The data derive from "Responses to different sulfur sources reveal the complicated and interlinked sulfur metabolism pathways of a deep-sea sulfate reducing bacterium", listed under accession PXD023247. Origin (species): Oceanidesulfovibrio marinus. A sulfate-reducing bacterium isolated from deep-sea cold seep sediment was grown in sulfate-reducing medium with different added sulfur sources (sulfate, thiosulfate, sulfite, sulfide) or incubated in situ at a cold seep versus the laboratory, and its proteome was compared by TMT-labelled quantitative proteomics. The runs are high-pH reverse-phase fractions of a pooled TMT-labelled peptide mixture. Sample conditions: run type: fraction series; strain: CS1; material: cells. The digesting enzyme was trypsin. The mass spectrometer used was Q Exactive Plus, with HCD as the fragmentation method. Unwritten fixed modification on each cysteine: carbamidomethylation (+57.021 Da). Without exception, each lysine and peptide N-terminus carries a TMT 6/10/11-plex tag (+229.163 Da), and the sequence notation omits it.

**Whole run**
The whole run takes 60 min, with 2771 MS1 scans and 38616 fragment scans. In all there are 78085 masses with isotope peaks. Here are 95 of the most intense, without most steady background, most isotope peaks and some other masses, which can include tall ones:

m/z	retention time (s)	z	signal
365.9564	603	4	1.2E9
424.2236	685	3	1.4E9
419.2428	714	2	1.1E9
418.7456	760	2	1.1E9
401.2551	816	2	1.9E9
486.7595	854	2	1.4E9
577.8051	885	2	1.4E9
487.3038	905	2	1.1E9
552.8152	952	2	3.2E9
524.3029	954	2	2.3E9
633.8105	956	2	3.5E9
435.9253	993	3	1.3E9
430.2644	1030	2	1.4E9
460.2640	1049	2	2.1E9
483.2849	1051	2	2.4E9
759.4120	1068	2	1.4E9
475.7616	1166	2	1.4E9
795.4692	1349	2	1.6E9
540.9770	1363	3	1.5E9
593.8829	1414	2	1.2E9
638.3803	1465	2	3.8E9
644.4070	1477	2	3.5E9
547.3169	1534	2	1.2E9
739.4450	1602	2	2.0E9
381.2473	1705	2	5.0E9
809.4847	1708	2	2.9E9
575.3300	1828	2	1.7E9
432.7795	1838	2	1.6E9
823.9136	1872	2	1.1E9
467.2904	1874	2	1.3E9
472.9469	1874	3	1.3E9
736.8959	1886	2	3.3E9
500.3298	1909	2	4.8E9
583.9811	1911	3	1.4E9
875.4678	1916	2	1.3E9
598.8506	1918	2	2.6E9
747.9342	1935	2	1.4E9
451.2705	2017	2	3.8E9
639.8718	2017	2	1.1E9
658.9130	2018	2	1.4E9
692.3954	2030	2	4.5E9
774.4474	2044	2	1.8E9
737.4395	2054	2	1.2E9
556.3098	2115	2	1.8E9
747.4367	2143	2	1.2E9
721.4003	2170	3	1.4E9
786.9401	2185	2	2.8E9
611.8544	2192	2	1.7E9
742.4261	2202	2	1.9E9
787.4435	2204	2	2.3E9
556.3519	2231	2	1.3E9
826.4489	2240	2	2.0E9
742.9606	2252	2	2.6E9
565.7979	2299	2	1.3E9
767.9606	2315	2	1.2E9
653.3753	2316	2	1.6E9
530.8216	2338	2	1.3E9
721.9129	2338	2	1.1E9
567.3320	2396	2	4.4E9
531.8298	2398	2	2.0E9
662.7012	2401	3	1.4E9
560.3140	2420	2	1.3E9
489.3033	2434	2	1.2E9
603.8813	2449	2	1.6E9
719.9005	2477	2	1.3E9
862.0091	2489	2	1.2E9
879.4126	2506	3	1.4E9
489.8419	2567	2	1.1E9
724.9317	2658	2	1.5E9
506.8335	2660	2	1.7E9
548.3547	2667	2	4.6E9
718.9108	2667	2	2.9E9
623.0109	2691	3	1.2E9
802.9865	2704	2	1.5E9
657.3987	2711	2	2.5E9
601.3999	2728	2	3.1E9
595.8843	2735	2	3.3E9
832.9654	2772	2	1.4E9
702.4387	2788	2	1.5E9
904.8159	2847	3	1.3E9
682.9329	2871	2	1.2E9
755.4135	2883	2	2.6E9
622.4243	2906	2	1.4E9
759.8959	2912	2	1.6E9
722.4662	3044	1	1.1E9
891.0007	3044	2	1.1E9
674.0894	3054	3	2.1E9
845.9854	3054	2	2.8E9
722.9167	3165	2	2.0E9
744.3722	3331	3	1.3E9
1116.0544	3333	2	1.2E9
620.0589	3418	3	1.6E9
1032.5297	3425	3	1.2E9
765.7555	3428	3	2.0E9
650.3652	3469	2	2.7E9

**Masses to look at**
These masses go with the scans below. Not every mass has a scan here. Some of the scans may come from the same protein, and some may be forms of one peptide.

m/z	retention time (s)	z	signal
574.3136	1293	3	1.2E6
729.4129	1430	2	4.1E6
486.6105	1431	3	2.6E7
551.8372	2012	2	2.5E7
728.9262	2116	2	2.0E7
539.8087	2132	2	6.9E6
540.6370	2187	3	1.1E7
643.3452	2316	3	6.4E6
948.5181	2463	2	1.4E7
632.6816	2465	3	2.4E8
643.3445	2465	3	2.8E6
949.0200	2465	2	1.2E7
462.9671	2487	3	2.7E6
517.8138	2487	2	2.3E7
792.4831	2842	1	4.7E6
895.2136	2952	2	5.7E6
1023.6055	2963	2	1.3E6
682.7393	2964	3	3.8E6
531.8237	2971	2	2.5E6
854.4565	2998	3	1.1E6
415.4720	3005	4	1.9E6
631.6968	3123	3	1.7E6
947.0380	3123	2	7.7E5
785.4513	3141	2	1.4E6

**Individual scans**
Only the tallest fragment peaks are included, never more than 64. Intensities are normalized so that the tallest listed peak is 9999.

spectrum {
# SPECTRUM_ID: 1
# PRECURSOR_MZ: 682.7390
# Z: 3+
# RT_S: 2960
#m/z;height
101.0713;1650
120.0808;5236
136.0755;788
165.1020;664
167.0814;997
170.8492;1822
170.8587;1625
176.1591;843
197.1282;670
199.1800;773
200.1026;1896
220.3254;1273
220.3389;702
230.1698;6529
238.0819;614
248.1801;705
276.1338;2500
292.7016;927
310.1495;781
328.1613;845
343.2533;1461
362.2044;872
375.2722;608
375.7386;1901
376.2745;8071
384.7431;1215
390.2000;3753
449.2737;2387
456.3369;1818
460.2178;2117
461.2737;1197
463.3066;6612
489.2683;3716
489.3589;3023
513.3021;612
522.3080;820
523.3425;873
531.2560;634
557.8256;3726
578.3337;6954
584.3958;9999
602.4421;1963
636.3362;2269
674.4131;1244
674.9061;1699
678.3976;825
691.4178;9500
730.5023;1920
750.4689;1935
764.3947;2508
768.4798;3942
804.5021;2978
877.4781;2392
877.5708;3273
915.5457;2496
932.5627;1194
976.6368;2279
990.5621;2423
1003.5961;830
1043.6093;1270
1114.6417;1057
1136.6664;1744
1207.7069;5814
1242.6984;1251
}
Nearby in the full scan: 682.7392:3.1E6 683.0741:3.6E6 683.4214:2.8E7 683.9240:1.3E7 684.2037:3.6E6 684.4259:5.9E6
Peak assignments: 376.2745 is y1 +K, 463.3066 is y2 +S, 578.3337 is y3 +D, 691.4178 is y4 +I, 804.5021 is y5 +I, 932.5627 is y6 +Q, 1003.5961 is y7 +A, 343.2533 is b1 +L, 456.3369 is b2 +L, 584.3958 is b3 +Q, 768.4798 is b5 +PS, 915.5457 is b6 +F, 1043.6093 is b7 +Q, 1114.6417 is b8 +A, 1242.6984 is b9 +Q, 750.4689 is b5-H2O, 200.1026 is int QA, 276.1338 is int FQ, 328.1613 is int QAQ, 460.2178 is int QPSF, 531.2560 is int PSFQA, 101.0713 is imm(Q), 120.0808 is imm(F), 230.1698 is cleaved tag
Matches:
1. LLQPSFQAQIIDSK (confidence 99%)
Probably mixed in: CVFQLLK, charge 2, m/z 683.42; its peaks: 489.2683 is b2, 489.3589 is y2, 602.4421 is y3, 636.3362 is b3, 730.5023 is y4, 764.3947 is b4, 877.4781 is b5, 877.5708 is y5, 976.6368 is y6, 990.5621 is b6

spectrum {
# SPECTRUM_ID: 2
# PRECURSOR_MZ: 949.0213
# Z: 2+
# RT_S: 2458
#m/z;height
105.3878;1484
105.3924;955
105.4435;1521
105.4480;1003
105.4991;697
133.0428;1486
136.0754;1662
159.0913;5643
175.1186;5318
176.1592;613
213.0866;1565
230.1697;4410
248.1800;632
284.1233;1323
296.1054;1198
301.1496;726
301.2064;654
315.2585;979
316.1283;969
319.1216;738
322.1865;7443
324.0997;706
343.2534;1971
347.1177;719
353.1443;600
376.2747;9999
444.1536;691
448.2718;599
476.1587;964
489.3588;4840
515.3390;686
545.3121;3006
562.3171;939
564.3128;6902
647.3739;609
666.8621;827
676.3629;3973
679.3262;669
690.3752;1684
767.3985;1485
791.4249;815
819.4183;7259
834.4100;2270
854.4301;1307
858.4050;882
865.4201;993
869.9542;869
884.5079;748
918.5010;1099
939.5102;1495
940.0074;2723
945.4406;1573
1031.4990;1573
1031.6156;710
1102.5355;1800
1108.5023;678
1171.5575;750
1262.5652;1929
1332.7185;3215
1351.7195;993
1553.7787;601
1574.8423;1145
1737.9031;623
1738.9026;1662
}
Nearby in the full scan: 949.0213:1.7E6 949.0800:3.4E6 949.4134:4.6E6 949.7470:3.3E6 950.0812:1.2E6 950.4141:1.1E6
Peak assignments: 175.1186 is y1 +R, 322.1865 is y2 +F, 564.3128 is y4 +IE, 865.4201 is y6 +WD, 1351.7195 is y8 +KE, 676.3629 is y8²⁺, 1553.7787 is y10 +SD, 343.2534 is b1 +I, 545.3121 is b3 +SD, 1031.6156 is b5 +KE, 1332.7185 is b7 +WD, 666.8621 is b7²⁺, 1574.8423 is b9 +IE, 315.2585 is a1, 939.5102 is precursor-H2O²⁺, 940.0074 is precursor-NH3²⁺, 159.0913 is imm(W), 230.1697 is cleaved tag
Matches:
1. ISDKEWDIEFR isolated at M+1 (confidence 99%)

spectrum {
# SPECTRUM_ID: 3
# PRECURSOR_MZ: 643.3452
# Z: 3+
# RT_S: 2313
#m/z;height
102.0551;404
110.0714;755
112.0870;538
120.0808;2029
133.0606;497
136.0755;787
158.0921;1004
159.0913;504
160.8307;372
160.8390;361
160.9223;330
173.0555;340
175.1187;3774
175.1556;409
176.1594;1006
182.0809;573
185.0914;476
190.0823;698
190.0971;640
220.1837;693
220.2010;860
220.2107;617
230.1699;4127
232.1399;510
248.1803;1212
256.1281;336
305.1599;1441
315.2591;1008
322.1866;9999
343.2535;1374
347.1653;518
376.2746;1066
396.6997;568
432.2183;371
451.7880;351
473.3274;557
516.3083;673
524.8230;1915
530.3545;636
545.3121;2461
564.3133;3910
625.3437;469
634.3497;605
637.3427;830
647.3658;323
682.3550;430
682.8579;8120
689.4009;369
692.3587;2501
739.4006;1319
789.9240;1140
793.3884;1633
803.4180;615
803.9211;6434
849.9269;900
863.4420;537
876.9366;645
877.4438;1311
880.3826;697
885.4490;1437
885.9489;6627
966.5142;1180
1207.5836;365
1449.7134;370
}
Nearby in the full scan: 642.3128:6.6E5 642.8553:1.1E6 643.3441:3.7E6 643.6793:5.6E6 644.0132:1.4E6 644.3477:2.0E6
Peak assignments: 175.1187 is y1 +R, 322.1866 is y2 +F, 564.3133 is y4 +IE, 692.3587 is y8²⁺, 793.3884 is y10²⁺ +SD, 343.2535 is b1 +I, 545.3121 is b3 +SD, 451.7880 is b4²⁺ +K, 516.3083 is b5²⁺ +E, 625.3437 is b6²⁺ +W(+31.99), 682.8579 is b7²⁺ +D, 739.4006 is b8²⁺ +I, 803.9211 is b9²⁺ +E, 158.0921 is y1-NH3, 305.1599 is y2-NH3, 880.3826 is y6-NH3, 315.2591 is a1, 637.3427 is precursor-H2O³⁺, 102.0551 is imm(E), 112.0870 is imm(R-NH3), 120.0808 is imm(F), 159.0913 is imm(W), 230.1699 is cleaved tag
Matches:
1. ISDKEW(+31.99)DIEFR (confidence 90%)

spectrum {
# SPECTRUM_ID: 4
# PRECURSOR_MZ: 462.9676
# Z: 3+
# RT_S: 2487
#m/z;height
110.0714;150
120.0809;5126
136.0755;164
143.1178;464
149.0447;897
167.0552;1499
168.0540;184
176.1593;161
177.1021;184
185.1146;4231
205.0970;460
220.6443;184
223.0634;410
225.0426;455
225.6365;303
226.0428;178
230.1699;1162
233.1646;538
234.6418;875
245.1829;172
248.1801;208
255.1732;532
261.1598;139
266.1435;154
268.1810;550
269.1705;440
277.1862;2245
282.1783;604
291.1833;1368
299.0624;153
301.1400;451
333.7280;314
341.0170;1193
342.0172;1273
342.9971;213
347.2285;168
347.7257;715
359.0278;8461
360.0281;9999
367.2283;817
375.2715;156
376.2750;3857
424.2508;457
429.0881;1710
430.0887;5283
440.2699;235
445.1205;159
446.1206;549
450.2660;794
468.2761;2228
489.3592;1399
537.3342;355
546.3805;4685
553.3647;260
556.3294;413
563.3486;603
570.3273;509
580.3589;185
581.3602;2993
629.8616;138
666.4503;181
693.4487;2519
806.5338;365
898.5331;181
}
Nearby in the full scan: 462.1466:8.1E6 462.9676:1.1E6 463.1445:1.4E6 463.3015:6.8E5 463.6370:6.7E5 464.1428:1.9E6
Peak assignments: no assignments
Matches: no confident match

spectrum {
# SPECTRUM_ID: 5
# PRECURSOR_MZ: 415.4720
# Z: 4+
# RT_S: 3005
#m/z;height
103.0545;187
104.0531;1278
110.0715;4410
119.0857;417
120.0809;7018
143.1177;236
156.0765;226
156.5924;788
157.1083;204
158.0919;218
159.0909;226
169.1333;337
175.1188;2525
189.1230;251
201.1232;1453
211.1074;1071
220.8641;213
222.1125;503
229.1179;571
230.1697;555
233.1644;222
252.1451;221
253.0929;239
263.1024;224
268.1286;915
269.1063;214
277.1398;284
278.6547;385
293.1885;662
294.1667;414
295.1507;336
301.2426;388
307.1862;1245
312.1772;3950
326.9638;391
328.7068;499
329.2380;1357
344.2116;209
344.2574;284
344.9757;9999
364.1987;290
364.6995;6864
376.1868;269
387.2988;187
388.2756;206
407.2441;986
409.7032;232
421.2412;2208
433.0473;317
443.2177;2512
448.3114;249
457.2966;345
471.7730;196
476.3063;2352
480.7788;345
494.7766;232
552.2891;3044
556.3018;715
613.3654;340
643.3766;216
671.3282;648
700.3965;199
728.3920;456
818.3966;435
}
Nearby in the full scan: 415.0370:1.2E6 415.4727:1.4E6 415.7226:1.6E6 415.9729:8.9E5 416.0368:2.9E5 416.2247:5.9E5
Peak assignments: 175.1188 is y1 +R, 312.1772 is y2 +H, 156.5924 is y2²⁺, 443.2177 is y3 +M, 222.1125 is y3²⁺, 556.3018 is y4 +L, 278.6547 is y4²⁺, 671.3282 is y5 +D, 818.3966 is y6 +F, 409.7032 is y6²⁺, 329.2380 is b1 +V, 476.3063 is b2 +F, 613.3654 is b3 +H, 307.1862 is b3²⁺, 728.3920 is b4 +D, 364.6995 is b4²⁺, 421.2412 is b5²⁺ +L, 494.7766 is b6²⁺ +F, 552.2891 is b7²⁺ +D, 157.1083 is y1-H2O, 158.0919 is y1-NH3, 294.1667 is y2-H2O, 295.1507 is y2-NH3, 301.2426 is a1, 448.3114 is a2, 700.3965 is a4, 201.1232 is int DL-CO, 229.1179 is int DL, 253.0929 is int HD, 263.1024 is int FD, 269.1063 is int MH, 376.1868 is int DLF, 104.0531 is imm(M), 110.0715 is imm(H), 120.0809 is imm(F), 230.1697 is cleaved tag
Matches:
1. VFHDLFDLMHR (confidence 99%)

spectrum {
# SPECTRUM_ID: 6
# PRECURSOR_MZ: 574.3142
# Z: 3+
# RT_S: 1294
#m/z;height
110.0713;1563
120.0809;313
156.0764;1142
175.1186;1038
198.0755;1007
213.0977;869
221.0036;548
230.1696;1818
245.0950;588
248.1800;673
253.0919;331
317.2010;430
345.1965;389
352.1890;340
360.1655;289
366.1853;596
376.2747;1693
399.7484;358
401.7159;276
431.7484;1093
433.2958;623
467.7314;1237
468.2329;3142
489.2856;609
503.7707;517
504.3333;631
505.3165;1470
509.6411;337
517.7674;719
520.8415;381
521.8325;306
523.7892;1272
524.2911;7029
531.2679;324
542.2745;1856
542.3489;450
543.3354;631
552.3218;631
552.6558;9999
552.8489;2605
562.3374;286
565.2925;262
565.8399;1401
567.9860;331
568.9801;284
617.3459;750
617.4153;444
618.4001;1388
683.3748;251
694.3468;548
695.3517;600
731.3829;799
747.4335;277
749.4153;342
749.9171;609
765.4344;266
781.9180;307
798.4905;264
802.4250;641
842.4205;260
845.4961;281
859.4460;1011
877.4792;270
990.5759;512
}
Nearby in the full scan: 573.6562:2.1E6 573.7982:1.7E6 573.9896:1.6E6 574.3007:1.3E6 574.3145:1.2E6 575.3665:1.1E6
Peak assignments: 376.2747 is y1 +K, 505.3165 is y2 +E, 618.4001 is y3 +L, 765.4344 is y4 +M(+15.99), 431.7484 is y5²⁺ +P, 317.2010 is b1 +S, 489.2856 is b3 +TA, 617.3459 is b4 +Q, 731.3829 is b5 +N, 802.4250 is b6 +A, 859.4460 is b7 +G, 798.4905 is y5-CH4SO, 399.7484 is y5-CH4SO²⁺, 842.4205 is b7-NH3, 230.1696 is cleaved tag
Matches:
1. STAQNAGPM(+15.99)LEK (confidence 99%)

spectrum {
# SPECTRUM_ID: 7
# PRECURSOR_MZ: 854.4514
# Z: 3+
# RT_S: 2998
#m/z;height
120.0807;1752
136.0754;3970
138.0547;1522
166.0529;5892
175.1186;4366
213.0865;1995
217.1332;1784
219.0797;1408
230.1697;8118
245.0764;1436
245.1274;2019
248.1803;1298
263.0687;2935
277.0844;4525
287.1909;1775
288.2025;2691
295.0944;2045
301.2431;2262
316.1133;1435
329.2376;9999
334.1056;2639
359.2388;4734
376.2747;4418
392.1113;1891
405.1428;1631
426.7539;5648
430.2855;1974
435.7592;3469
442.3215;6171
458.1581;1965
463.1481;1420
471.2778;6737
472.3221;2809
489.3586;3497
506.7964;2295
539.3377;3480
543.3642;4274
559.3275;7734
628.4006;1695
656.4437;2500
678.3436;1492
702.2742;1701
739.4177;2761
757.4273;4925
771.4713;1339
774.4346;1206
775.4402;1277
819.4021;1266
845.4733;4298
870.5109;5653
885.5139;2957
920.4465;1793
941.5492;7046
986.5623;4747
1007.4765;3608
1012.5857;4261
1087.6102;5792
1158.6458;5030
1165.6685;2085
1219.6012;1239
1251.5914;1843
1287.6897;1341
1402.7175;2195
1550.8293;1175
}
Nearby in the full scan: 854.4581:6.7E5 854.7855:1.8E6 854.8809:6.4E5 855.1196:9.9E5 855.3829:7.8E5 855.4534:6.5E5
Peak assignments: 175.1186 is y1 +R, 288.2025 is y2 +L, 359.2388 is y3 +A, 472.3221 is y4 +L, 543.3642 is y5 +A, 656.4437 is y6 +L, 771.4713 is y7 +D, 885.5139 is y8 +N, 986.5623 is y9 +T, 1087.6102 is y10 +T, 1158.6458 is y11 +A, 1287.6897 is y12 +E, 1402.7175 is y13 +D, 430.2855 is b2 +SL, 559.3275 is b3 +E, 757.4273 is b5 +PT, 870.5109 is b6 +L, 941.5492 is b7 +A, 1012.5857 is b8 +A, 739.4177 is b5-H2O, 316.1133 is int DEA, 334.1056 is int AM(+15.99)D, 392.1113 is int M(+15.99)DE, 405.1428 is int AAM(+15.99)D, 463.1481 is int AM(+15.99)DE, 230.1697 is cleaved tag
Matches:
1. SLEPTLAAM(+15.99)DEATTNDLALALR (confidence 99%)

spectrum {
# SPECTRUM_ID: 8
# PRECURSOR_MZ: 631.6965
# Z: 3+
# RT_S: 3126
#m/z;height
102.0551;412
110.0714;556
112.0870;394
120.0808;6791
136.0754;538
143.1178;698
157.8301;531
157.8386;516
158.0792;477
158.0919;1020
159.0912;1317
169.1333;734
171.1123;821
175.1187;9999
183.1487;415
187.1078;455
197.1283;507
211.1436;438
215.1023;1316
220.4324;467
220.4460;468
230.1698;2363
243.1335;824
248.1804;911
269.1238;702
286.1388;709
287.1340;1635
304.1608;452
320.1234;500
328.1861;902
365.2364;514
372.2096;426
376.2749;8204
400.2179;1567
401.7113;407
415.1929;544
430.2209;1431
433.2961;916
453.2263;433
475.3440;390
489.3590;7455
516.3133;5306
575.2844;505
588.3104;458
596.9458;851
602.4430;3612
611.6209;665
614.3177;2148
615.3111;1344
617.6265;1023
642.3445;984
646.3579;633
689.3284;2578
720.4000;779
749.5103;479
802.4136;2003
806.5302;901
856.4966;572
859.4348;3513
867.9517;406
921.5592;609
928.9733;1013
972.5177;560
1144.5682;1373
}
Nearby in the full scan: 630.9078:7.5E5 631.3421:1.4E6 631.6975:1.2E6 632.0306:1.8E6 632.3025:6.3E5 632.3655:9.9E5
Peak assignments: 376.2749 is y1 +K, 489.3590 is y2 +L, 602.4430 is y3 +L, 749.5103 is y4 +F, 806.5302 is y5 +G, 921.5592 is y6 +D, 575.2844 is b3 +ESE, 689.3284 is b4 +N, 802.4136 is b5 +I, 859.4348 is b6 +G, 972.5177 is b7 +I, 1144.5682 is b9 +DG, 143.1178 is int IG-CO, 171.1123 is int IG, 286.1388 is int GID, 320.1234 is int DGF, 102.0551 is imm(E), 120.0808 is imm(F), 230.1698 is cleaved tag
Matches:
1. ESENIGIDGFLLK (confidence 99%)

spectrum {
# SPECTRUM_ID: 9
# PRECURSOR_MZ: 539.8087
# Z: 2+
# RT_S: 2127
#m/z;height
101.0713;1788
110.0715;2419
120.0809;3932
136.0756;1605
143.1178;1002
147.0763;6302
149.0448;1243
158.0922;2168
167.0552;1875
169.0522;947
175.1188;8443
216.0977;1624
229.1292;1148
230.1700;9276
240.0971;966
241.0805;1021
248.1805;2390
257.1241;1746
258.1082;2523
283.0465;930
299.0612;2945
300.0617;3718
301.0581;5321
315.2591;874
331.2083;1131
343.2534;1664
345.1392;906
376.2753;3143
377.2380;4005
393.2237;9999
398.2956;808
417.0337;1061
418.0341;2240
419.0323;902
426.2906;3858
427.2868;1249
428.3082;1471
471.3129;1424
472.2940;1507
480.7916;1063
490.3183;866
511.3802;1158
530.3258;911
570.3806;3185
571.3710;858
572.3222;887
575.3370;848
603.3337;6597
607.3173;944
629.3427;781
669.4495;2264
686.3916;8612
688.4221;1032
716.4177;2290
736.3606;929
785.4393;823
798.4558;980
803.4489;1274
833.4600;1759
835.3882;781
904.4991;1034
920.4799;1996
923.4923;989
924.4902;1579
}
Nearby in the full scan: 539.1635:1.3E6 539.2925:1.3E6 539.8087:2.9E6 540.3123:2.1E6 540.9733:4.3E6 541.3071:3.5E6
Peak assignments: 175.1188 is y1 +R, 393.2237 is y3 +FA, 607.3173 is y5 +VD, 736.3606 is y6 +E, 343.2534 is b1 +L, 472.2940 is b2 +E, 686.3916 is b4 +VD, 833.4600 is b5 +F, 904.4991 is b6 +A, 158.0922 is y1-NH3, 229.1292 is y2-NH3, 315.2591 is a1, 120.0809 is imm(F), 230.1700 is cleaved tag
Matches:
1. LEVDFAR (confidence 99%)

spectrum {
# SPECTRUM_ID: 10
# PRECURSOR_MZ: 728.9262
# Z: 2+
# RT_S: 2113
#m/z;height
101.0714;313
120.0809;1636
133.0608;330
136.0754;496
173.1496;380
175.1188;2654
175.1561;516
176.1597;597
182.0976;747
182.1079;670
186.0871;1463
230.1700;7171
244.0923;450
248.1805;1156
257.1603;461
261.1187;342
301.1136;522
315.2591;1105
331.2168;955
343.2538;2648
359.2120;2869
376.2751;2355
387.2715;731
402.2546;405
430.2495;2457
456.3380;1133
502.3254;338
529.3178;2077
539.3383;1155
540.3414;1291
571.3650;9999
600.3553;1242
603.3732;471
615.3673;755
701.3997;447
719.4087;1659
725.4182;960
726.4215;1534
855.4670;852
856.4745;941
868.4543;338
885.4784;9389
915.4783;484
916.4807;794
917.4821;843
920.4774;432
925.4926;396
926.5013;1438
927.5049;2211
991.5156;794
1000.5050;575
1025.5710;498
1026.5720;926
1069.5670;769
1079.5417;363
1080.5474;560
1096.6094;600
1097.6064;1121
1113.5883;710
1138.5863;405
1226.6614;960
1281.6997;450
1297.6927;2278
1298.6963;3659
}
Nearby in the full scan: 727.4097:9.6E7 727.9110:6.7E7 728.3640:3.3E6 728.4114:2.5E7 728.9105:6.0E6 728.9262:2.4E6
Peak assignments: 175.1188 is y1 +R, 387.2715 is y3 +IV, 701.3997 is y6 +GQE, 885.4784 is y8 +PS, 1000.5050 is y9 +D, 1113.5883 is y10 +I, 343.2538 is b1 +L, 456.3380 is b2 +I, 571.3650 is b3 +D, 1069.5670 is b8, 257.1603 is y2-NH3, 868.4543 is y8-NH3, 315.2591 is a1, 101.0714 is imm(Q), 230.1700 is cleaved tag
Matches:
1. LIDPSGQEIVR isolated at M+1 (confidence 99%)

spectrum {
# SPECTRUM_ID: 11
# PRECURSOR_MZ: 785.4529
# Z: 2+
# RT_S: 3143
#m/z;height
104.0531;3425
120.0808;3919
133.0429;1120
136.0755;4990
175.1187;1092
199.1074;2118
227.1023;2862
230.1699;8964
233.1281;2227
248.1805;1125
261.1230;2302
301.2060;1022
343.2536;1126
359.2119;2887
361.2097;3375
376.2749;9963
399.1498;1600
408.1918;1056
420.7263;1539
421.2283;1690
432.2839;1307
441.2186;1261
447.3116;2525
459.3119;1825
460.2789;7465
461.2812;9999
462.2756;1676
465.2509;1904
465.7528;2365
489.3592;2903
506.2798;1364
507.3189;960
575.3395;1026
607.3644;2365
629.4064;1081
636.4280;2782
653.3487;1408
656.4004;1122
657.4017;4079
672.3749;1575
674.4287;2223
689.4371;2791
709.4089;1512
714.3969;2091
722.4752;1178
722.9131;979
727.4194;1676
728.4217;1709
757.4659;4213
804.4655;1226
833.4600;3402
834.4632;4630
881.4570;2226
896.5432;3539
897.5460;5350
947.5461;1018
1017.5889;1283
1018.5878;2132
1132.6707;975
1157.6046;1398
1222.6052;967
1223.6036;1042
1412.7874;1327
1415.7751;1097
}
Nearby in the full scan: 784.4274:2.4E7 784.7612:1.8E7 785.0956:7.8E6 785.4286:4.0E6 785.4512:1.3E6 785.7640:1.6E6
Peak assignments: 376.2749 is y1 +K, 447.3116 is y2 +A, 689.4371 is y4 +LE, 804.4655 is y5 +D, 359.2119 is b1 +E, 506.2798 is b2 +F, 653.3487 is b3 +F, 881.4570 is b5 +ID, 120.0808 is imm(F), 230.1699 is cleaved tag
Matches:
1. EFFIDLEAK (confidence 99%)

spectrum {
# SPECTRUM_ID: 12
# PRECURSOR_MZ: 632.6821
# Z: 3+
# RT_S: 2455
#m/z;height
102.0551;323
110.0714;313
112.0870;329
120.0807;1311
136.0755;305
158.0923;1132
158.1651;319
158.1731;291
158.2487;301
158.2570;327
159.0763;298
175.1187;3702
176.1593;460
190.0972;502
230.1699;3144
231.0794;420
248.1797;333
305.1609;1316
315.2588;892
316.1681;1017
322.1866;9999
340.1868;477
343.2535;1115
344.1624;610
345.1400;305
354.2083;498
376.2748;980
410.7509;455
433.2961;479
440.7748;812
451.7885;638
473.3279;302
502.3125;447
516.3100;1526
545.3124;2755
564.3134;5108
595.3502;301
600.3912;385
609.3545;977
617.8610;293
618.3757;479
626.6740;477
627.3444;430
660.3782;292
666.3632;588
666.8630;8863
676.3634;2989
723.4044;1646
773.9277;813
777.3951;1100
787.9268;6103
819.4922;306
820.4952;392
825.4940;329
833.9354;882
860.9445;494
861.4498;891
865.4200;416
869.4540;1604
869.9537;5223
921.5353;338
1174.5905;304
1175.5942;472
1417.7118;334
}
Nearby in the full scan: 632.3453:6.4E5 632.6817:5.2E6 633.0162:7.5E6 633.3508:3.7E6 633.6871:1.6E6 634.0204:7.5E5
Against scan 3, this peptide measures about 31.99 Da lighter. Shared peaks include that scan's b1, b3, b4²⁺, b5²⁺, y1, y2 and y4. Shifted by that mass, divided by the ion's charge: scan 3's b6²⁺ to 609.3545, b7²⁺ to 666.8630, b8²⁺ to 723.4044, b9²⁺ to 787.9268, y8²⁺ to 676.3634.
Peak assignments: 175.1187 is y1 +R, 322.1866 is y2 +F, 564.3134 is y4 +IE, 865.4200 is y6 +WD, 676.3634 is y8²⁺ +KE, 777.3951 is y10²⁺ +SD, 343.2535 is b1 +I, 545.3124 is b3 +SD, 451.7885 is b4²⁺ +K, 516.3100 is b5²⁺ +E, 609.3545 is b6²⁺ +W, 666.8630 is b7²⁺ +D, 723.4044 is b8²⁺ +I, 787.9268 is b9²⁺ +E, 158.0923 is y1-NH3, 305.1609 is y2-NH3, 315.2588 is a1, 626.6740 is precursor-H2O³⁺, 102.0551 is imm(E), 112.0870 is imm(R-NH3), 120.0807 is imm(F), 230.1699 is cleaved tag
Matches:
1. ISDKEWDIEFR (confidence 99%)

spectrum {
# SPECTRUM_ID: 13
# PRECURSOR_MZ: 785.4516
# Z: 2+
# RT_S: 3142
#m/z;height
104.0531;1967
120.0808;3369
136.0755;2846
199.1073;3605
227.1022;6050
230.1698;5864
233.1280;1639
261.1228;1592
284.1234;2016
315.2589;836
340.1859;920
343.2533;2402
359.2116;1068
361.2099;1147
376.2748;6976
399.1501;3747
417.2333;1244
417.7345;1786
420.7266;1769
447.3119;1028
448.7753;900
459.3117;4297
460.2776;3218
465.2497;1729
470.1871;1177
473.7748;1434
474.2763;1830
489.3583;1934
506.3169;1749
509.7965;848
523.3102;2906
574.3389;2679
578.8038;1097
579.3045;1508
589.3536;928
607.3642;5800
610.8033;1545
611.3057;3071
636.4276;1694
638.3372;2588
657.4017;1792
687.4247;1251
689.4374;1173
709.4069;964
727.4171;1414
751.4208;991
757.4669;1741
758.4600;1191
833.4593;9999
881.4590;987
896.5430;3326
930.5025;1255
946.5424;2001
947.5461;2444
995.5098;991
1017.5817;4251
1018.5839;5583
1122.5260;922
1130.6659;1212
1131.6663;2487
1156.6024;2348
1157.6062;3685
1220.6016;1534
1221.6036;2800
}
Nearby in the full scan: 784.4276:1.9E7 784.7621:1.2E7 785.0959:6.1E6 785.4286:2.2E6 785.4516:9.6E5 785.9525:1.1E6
Same precursor as scan 11 and at about the same time. The peaks in common include scan 11's b1, b5, y1, y2 and y4.
Peak assignments: 376.2748 is y1 +K, 447.3119 is y2 +A, 689.4374 is y4 +LE, 359.2116 is b1 +E, 881.4590 is b5, 120.0808 is imm(F), 230.1698 is cleaved tag
Matches:
1. EFFIDLEAK (confidence 90%)

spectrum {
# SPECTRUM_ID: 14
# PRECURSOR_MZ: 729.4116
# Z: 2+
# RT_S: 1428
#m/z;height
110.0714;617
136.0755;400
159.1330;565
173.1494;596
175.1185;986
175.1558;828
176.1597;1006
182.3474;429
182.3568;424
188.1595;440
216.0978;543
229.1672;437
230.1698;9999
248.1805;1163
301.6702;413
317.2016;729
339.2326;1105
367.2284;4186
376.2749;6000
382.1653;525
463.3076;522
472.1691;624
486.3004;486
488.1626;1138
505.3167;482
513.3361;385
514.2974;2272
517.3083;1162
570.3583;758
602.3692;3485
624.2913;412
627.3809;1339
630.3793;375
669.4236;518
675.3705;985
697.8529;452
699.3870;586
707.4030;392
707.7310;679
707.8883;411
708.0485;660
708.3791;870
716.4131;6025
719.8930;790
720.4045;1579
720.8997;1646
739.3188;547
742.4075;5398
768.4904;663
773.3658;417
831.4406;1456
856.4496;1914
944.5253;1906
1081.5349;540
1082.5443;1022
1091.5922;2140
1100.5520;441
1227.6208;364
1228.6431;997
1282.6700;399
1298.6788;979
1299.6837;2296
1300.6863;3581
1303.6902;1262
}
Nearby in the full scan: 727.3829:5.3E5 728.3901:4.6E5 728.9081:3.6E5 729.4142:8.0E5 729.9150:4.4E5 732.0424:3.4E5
Peak assignments: 376.2749 is y1 +K, 505.3167 is y2 +E, 602.3692 is y3 +P, 716.4131 is y4 +N, 831.4406 is y5 +D, 944.5253 is y6 +L, 1091.5922 is y7 +F, 367.2284 is b1 +H, 514.2974 is b2 +F, 627.3809 is b3 +L, 742.4075 is b4 +D, 856.4496 is b5 +N, 1082.5443 is b7 +PE, 699.3870 is y4-NH3, 339.2326 is a1, 486.3004 is a2, 720.4045 is precursor-H2O²⁺, 720.8997 is precursor-NH3²⁺, 110.0714 is imm(H), 230.1698 is cleaved tag
Matches:
1. HFLDNPEK (confidence 99%)

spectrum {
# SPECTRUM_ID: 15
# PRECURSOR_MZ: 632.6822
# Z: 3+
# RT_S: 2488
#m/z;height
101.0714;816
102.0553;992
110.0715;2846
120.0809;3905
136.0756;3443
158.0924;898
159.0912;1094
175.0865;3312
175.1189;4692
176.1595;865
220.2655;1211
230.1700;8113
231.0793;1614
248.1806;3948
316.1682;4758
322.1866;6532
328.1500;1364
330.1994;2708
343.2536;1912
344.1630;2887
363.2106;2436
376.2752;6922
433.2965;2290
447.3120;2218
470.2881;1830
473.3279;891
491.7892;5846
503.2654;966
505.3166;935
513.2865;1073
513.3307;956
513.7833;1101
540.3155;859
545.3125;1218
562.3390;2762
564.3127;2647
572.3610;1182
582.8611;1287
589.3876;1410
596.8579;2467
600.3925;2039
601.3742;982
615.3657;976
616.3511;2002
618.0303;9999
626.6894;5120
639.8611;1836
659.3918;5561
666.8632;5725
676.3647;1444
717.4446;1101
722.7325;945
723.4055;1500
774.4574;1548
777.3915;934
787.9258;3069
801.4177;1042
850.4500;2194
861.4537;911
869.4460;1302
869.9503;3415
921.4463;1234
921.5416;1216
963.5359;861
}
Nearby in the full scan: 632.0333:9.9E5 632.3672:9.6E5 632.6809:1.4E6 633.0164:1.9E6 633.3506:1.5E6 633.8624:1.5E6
Same precursor as scan 12. The peaks in common include that scan's b7²⁺, b8²⁺, b9²⁺, y1, y2, y4, y8²⁺ and y10²⁺.
Peak assignments: 175.1189 is y1 +R, 322.1866 is y2 +F, 564.3127 is y4 +IE, 676.3647 is y8²⁺, 777.3915 is y10²⁺ +SD, 343.2536 is b1 +I, 545.3125 is b3 +SD, 666.8632 is b7²⁺, 723.4055 is b8²⁺ +I, 787.9258 is b9²⁺ +E, 861.4537 is b10²⁺ +F, 158.0924 is y1-NH3, 102.0553 is imm(E), 120.0809 is imm(F), 159.0912 is imm(W), 230.1700 is cleaved tag
Matches:
1. ISDKEWDIEFR (confidence 98%)

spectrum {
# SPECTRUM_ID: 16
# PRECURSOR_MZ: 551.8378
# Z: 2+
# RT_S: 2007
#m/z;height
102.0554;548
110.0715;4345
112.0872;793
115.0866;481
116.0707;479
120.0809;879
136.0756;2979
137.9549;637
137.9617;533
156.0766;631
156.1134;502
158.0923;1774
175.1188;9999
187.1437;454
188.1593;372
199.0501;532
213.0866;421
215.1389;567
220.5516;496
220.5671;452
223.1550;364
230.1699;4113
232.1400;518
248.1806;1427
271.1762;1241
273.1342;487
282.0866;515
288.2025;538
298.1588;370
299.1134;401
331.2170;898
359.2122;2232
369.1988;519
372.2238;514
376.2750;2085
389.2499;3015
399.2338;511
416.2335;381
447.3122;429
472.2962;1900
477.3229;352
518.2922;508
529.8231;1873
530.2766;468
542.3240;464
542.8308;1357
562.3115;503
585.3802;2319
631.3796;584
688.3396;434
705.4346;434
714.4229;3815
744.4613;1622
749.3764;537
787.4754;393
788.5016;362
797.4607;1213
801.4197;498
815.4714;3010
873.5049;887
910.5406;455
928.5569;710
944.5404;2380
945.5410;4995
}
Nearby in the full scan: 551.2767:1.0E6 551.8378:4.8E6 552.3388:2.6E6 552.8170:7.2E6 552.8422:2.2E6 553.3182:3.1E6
Peak assignments: 175.1188 is y1 +R, 288.2025 is y2 +L, 389.2499 is y3 +T, 518.2922 is y4 +E, 631.3796 is y5 +I, 744.4613 is y6 +L, 359.2122 is b1 +E, 472.2962 is b2 +L, 585.3802 is b3 +I, 714.4229 is b4 +E, 815.4714 is b5 +T, 928.5569 is b6 +L, 158.0923 is y1-NH3, 271.1762 is y2-NH3, 372.2238 is y3-NH3, 797.4607 is b5-H2O, 910.5406 is b6-H2O, 331.2170 is a1, 787.4754 is a5, 542.8308 is precursor-H2O²⁺, 187.1437 is int TL-CO, 215.1389 is int TL, 102.0554 is imm(E), 112.0872 is imm(R-NH3), 230.1699 is cleaved tag
Matches:
1. ELIETLR (confidence 99%)

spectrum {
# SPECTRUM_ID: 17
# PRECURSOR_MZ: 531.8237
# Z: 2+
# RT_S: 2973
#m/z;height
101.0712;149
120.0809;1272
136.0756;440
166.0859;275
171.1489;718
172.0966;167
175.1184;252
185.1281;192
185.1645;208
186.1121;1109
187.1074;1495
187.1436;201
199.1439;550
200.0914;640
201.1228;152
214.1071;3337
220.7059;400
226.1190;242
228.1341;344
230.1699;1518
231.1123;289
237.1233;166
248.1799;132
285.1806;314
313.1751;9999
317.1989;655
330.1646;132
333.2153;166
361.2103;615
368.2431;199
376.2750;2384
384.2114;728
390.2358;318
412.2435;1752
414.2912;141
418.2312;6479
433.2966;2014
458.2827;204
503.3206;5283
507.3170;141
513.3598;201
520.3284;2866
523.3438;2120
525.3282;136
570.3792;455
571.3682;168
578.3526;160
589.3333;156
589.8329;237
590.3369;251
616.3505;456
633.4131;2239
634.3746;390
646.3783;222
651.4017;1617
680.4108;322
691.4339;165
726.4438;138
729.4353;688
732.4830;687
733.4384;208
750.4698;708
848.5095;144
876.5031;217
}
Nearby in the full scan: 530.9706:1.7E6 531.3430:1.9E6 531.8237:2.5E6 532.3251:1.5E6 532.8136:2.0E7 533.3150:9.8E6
Peak assignments: no assignments
Matches: none found

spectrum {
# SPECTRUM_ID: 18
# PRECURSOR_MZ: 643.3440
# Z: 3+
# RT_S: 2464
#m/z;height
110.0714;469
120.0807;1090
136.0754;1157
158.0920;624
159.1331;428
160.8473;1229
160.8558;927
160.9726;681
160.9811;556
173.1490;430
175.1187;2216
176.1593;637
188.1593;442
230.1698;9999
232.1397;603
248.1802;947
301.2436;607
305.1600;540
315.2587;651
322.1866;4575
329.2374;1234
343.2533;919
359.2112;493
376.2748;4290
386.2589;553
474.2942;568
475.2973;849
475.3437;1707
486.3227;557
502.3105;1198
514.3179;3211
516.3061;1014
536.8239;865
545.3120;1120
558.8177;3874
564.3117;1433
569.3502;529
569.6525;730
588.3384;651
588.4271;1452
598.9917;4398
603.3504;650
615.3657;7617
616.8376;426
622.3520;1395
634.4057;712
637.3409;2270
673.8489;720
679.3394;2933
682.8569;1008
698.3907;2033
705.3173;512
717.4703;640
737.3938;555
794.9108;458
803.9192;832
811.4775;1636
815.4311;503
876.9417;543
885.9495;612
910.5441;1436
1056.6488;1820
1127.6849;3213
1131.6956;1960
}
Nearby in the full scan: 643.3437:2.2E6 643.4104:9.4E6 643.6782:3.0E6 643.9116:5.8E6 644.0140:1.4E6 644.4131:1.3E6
Same precursor as scan 3, but 3 min later. The peaks in common include scan 3's b1, b3, b5²⁺, b7²⁺, b9²⁺, y1, y2 and y4.
Peak assignments: 175.1187 is y1 +R, 322.1866 is y2 +F, 564.3117 is y4 +IE, 679.3394 is y5 +D, 343.2533 is b1 +I, 545.3120 is b3 +SD, 516.3061 is b5²⁺ +KE, 682.8569 is b7²⁺ +W(+31.99)D, 803.9192 is b9²⁺ +IE, 158.0920 is y1-NH3, 305.1600 is y2-NH3, 673.8489 is b7-H2O²⁺, 794.9108 is b9-H2O²⁺, 315.2587 is a1, 637.3409 is precursor-H2O³⁺, 120.0807 is imm(F), 230.1698 is cleaved tag
Matches:
1. ISDKEW(+31.99)DIEFR (confidence 90%)

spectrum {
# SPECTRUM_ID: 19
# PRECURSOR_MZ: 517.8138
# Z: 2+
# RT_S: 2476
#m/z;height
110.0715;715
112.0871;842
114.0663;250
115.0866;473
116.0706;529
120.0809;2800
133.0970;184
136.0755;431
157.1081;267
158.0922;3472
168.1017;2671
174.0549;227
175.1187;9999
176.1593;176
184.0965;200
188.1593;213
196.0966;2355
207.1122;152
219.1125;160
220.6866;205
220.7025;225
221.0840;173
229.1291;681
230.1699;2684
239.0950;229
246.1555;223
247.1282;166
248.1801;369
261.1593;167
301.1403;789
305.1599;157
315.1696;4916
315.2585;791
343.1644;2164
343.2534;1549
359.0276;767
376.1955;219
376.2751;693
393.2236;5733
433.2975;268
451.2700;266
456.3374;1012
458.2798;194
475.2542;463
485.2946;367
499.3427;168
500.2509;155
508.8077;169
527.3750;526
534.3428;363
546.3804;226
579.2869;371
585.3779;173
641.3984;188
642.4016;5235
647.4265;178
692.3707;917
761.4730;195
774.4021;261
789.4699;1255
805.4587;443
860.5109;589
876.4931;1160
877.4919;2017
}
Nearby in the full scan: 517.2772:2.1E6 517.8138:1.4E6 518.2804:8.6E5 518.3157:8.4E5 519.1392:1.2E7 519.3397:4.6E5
Peak assignments: 175.1187 is y1 +R, 246.1555 is y2 +A, 393.2236 is y3 +F, 579.2869 is y5 +AD, 692.3707 is y6 +L, 343.2534 is b1 +L, 456.3374 is b2 +L, 527.3750 is b3 +A, 642.4016 is b4 +D, 789.4699 is b5 +F, 860.5109 is b6 +A, 157.1081 is y1-H2O, 158.0922 is y1-NH3, 229.1291 is y2-NH3, 376.1955 is y3-NH3, 315.2585 is a1, 761.4730 is a5, 508.8077 is precursor-H2O²⁺, 219.1125 is int FA, 112.0871 is imm(R-NH3), 120.0809 is imm(F), 230.1699 is cleaved tag
Matches:
1. LLADFAR (confidence 99%)

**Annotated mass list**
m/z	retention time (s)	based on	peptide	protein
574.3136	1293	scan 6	STAQNAGPM(+15.99)LEK	histidine kinase (A0ABX6NDM7)
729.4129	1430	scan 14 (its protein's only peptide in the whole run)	HFLDNPEK	Tetratricopeptide repeat protein (A0A6P1ZIW5) (rests on one peptide)
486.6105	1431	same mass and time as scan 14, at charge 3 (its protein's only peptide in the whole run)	HFLDNPEK	Tetratricopeptide repeat protein (A0A6P1ZIW5) (rests on one peptide)
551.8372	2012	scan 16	ELIETLR	histidine kinase (A0ABX6NDM7)
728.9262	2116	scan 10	LIDPSGQEIVR isolated at M+1	histidine kinase (A0ABX6NDM7)
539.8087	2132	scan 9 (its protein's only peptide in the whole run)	LEVDFAR	ATP-binding protein (A0ABX6NI81) (rests on one peptide)
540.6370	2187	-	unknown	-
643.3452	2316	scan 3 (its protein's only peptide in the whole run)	ISDKEW(+31.99)DIEFR	Uncharacterized protein (A0A6P1ZDQ9) (rests on one peptide)
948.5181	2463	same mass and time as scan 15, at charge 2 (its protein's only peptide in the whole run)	ISDKEWDIEFR	Uncharacterized protein (A0A6P1ZDQ9) (rests on one peptide)
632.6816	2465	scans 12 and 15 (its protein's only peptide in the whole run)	ISDKEWDIEFR	Uncharacterized protein (A0A6P1ZDQ9) (rests on one peptide)
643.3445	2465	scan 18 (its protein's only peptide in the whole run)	ISDKEW(+31.99)DIEFR	Uncharacterized protein (A0A6P1ZDQ9) (rests on one peptide)
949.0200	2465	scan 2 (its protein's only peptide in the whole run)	ISDKEWDIEFR isolated at M+1	Uncharacterized protein (A0A6P1ZDQ9) (rests on one peptide)
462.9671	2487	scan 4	unknown	-
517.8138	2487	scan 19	LLADFAR	histidine kinase (A0ABX6NDM7)
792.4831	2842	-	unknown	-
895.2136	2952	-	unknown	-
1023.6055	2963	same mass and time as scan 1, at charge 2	LLQPSFQAQIIDSK	DNA repair protein RecN (A0ABX6NF48)
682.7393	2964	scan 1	LLQPSFQAQIIDSK	DNA repair protein RecN (A0ABX6NF48)
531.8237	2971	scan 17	unknown	-
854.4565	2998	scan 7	SLEPTLAAM(+15.99)DEATTNDLALALR	histidine kinase (A0ABX6NDM7)
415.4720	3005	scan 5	VFHDLFDLMHR	histidine kinase (A0ABX6NDM7)
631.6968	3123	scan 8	ESENIGIDGFLLK	histidine kinase (A0ABX6NDM7)
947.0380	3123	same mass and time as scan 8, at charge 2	ESENIGIDGFLLK	histidine kinase (A0ABX6NDM7)
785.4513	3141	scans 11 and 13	EFFIDLEAK	DNA repair protein RecN (A0ABX6NF48)

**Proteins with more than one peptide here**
- Scans 1, 11 and 13: 2 peptides of DNA repair protein RecN (E8L03_05300, A0ABX6NF48). These scans cover residues 121-134 and 260-268 of its 544 residues.
- Scans 5, 6, 7, 8, 10, 16 and 19: 7 peptides of histidine kinase (E8L03_07065, A0ABX6NDM7). These scans cover residues 64-74, 111-121, 834-846, 996-1002, 1055-1061, 1148-1159 and 1186-1207 of its 1232 residues.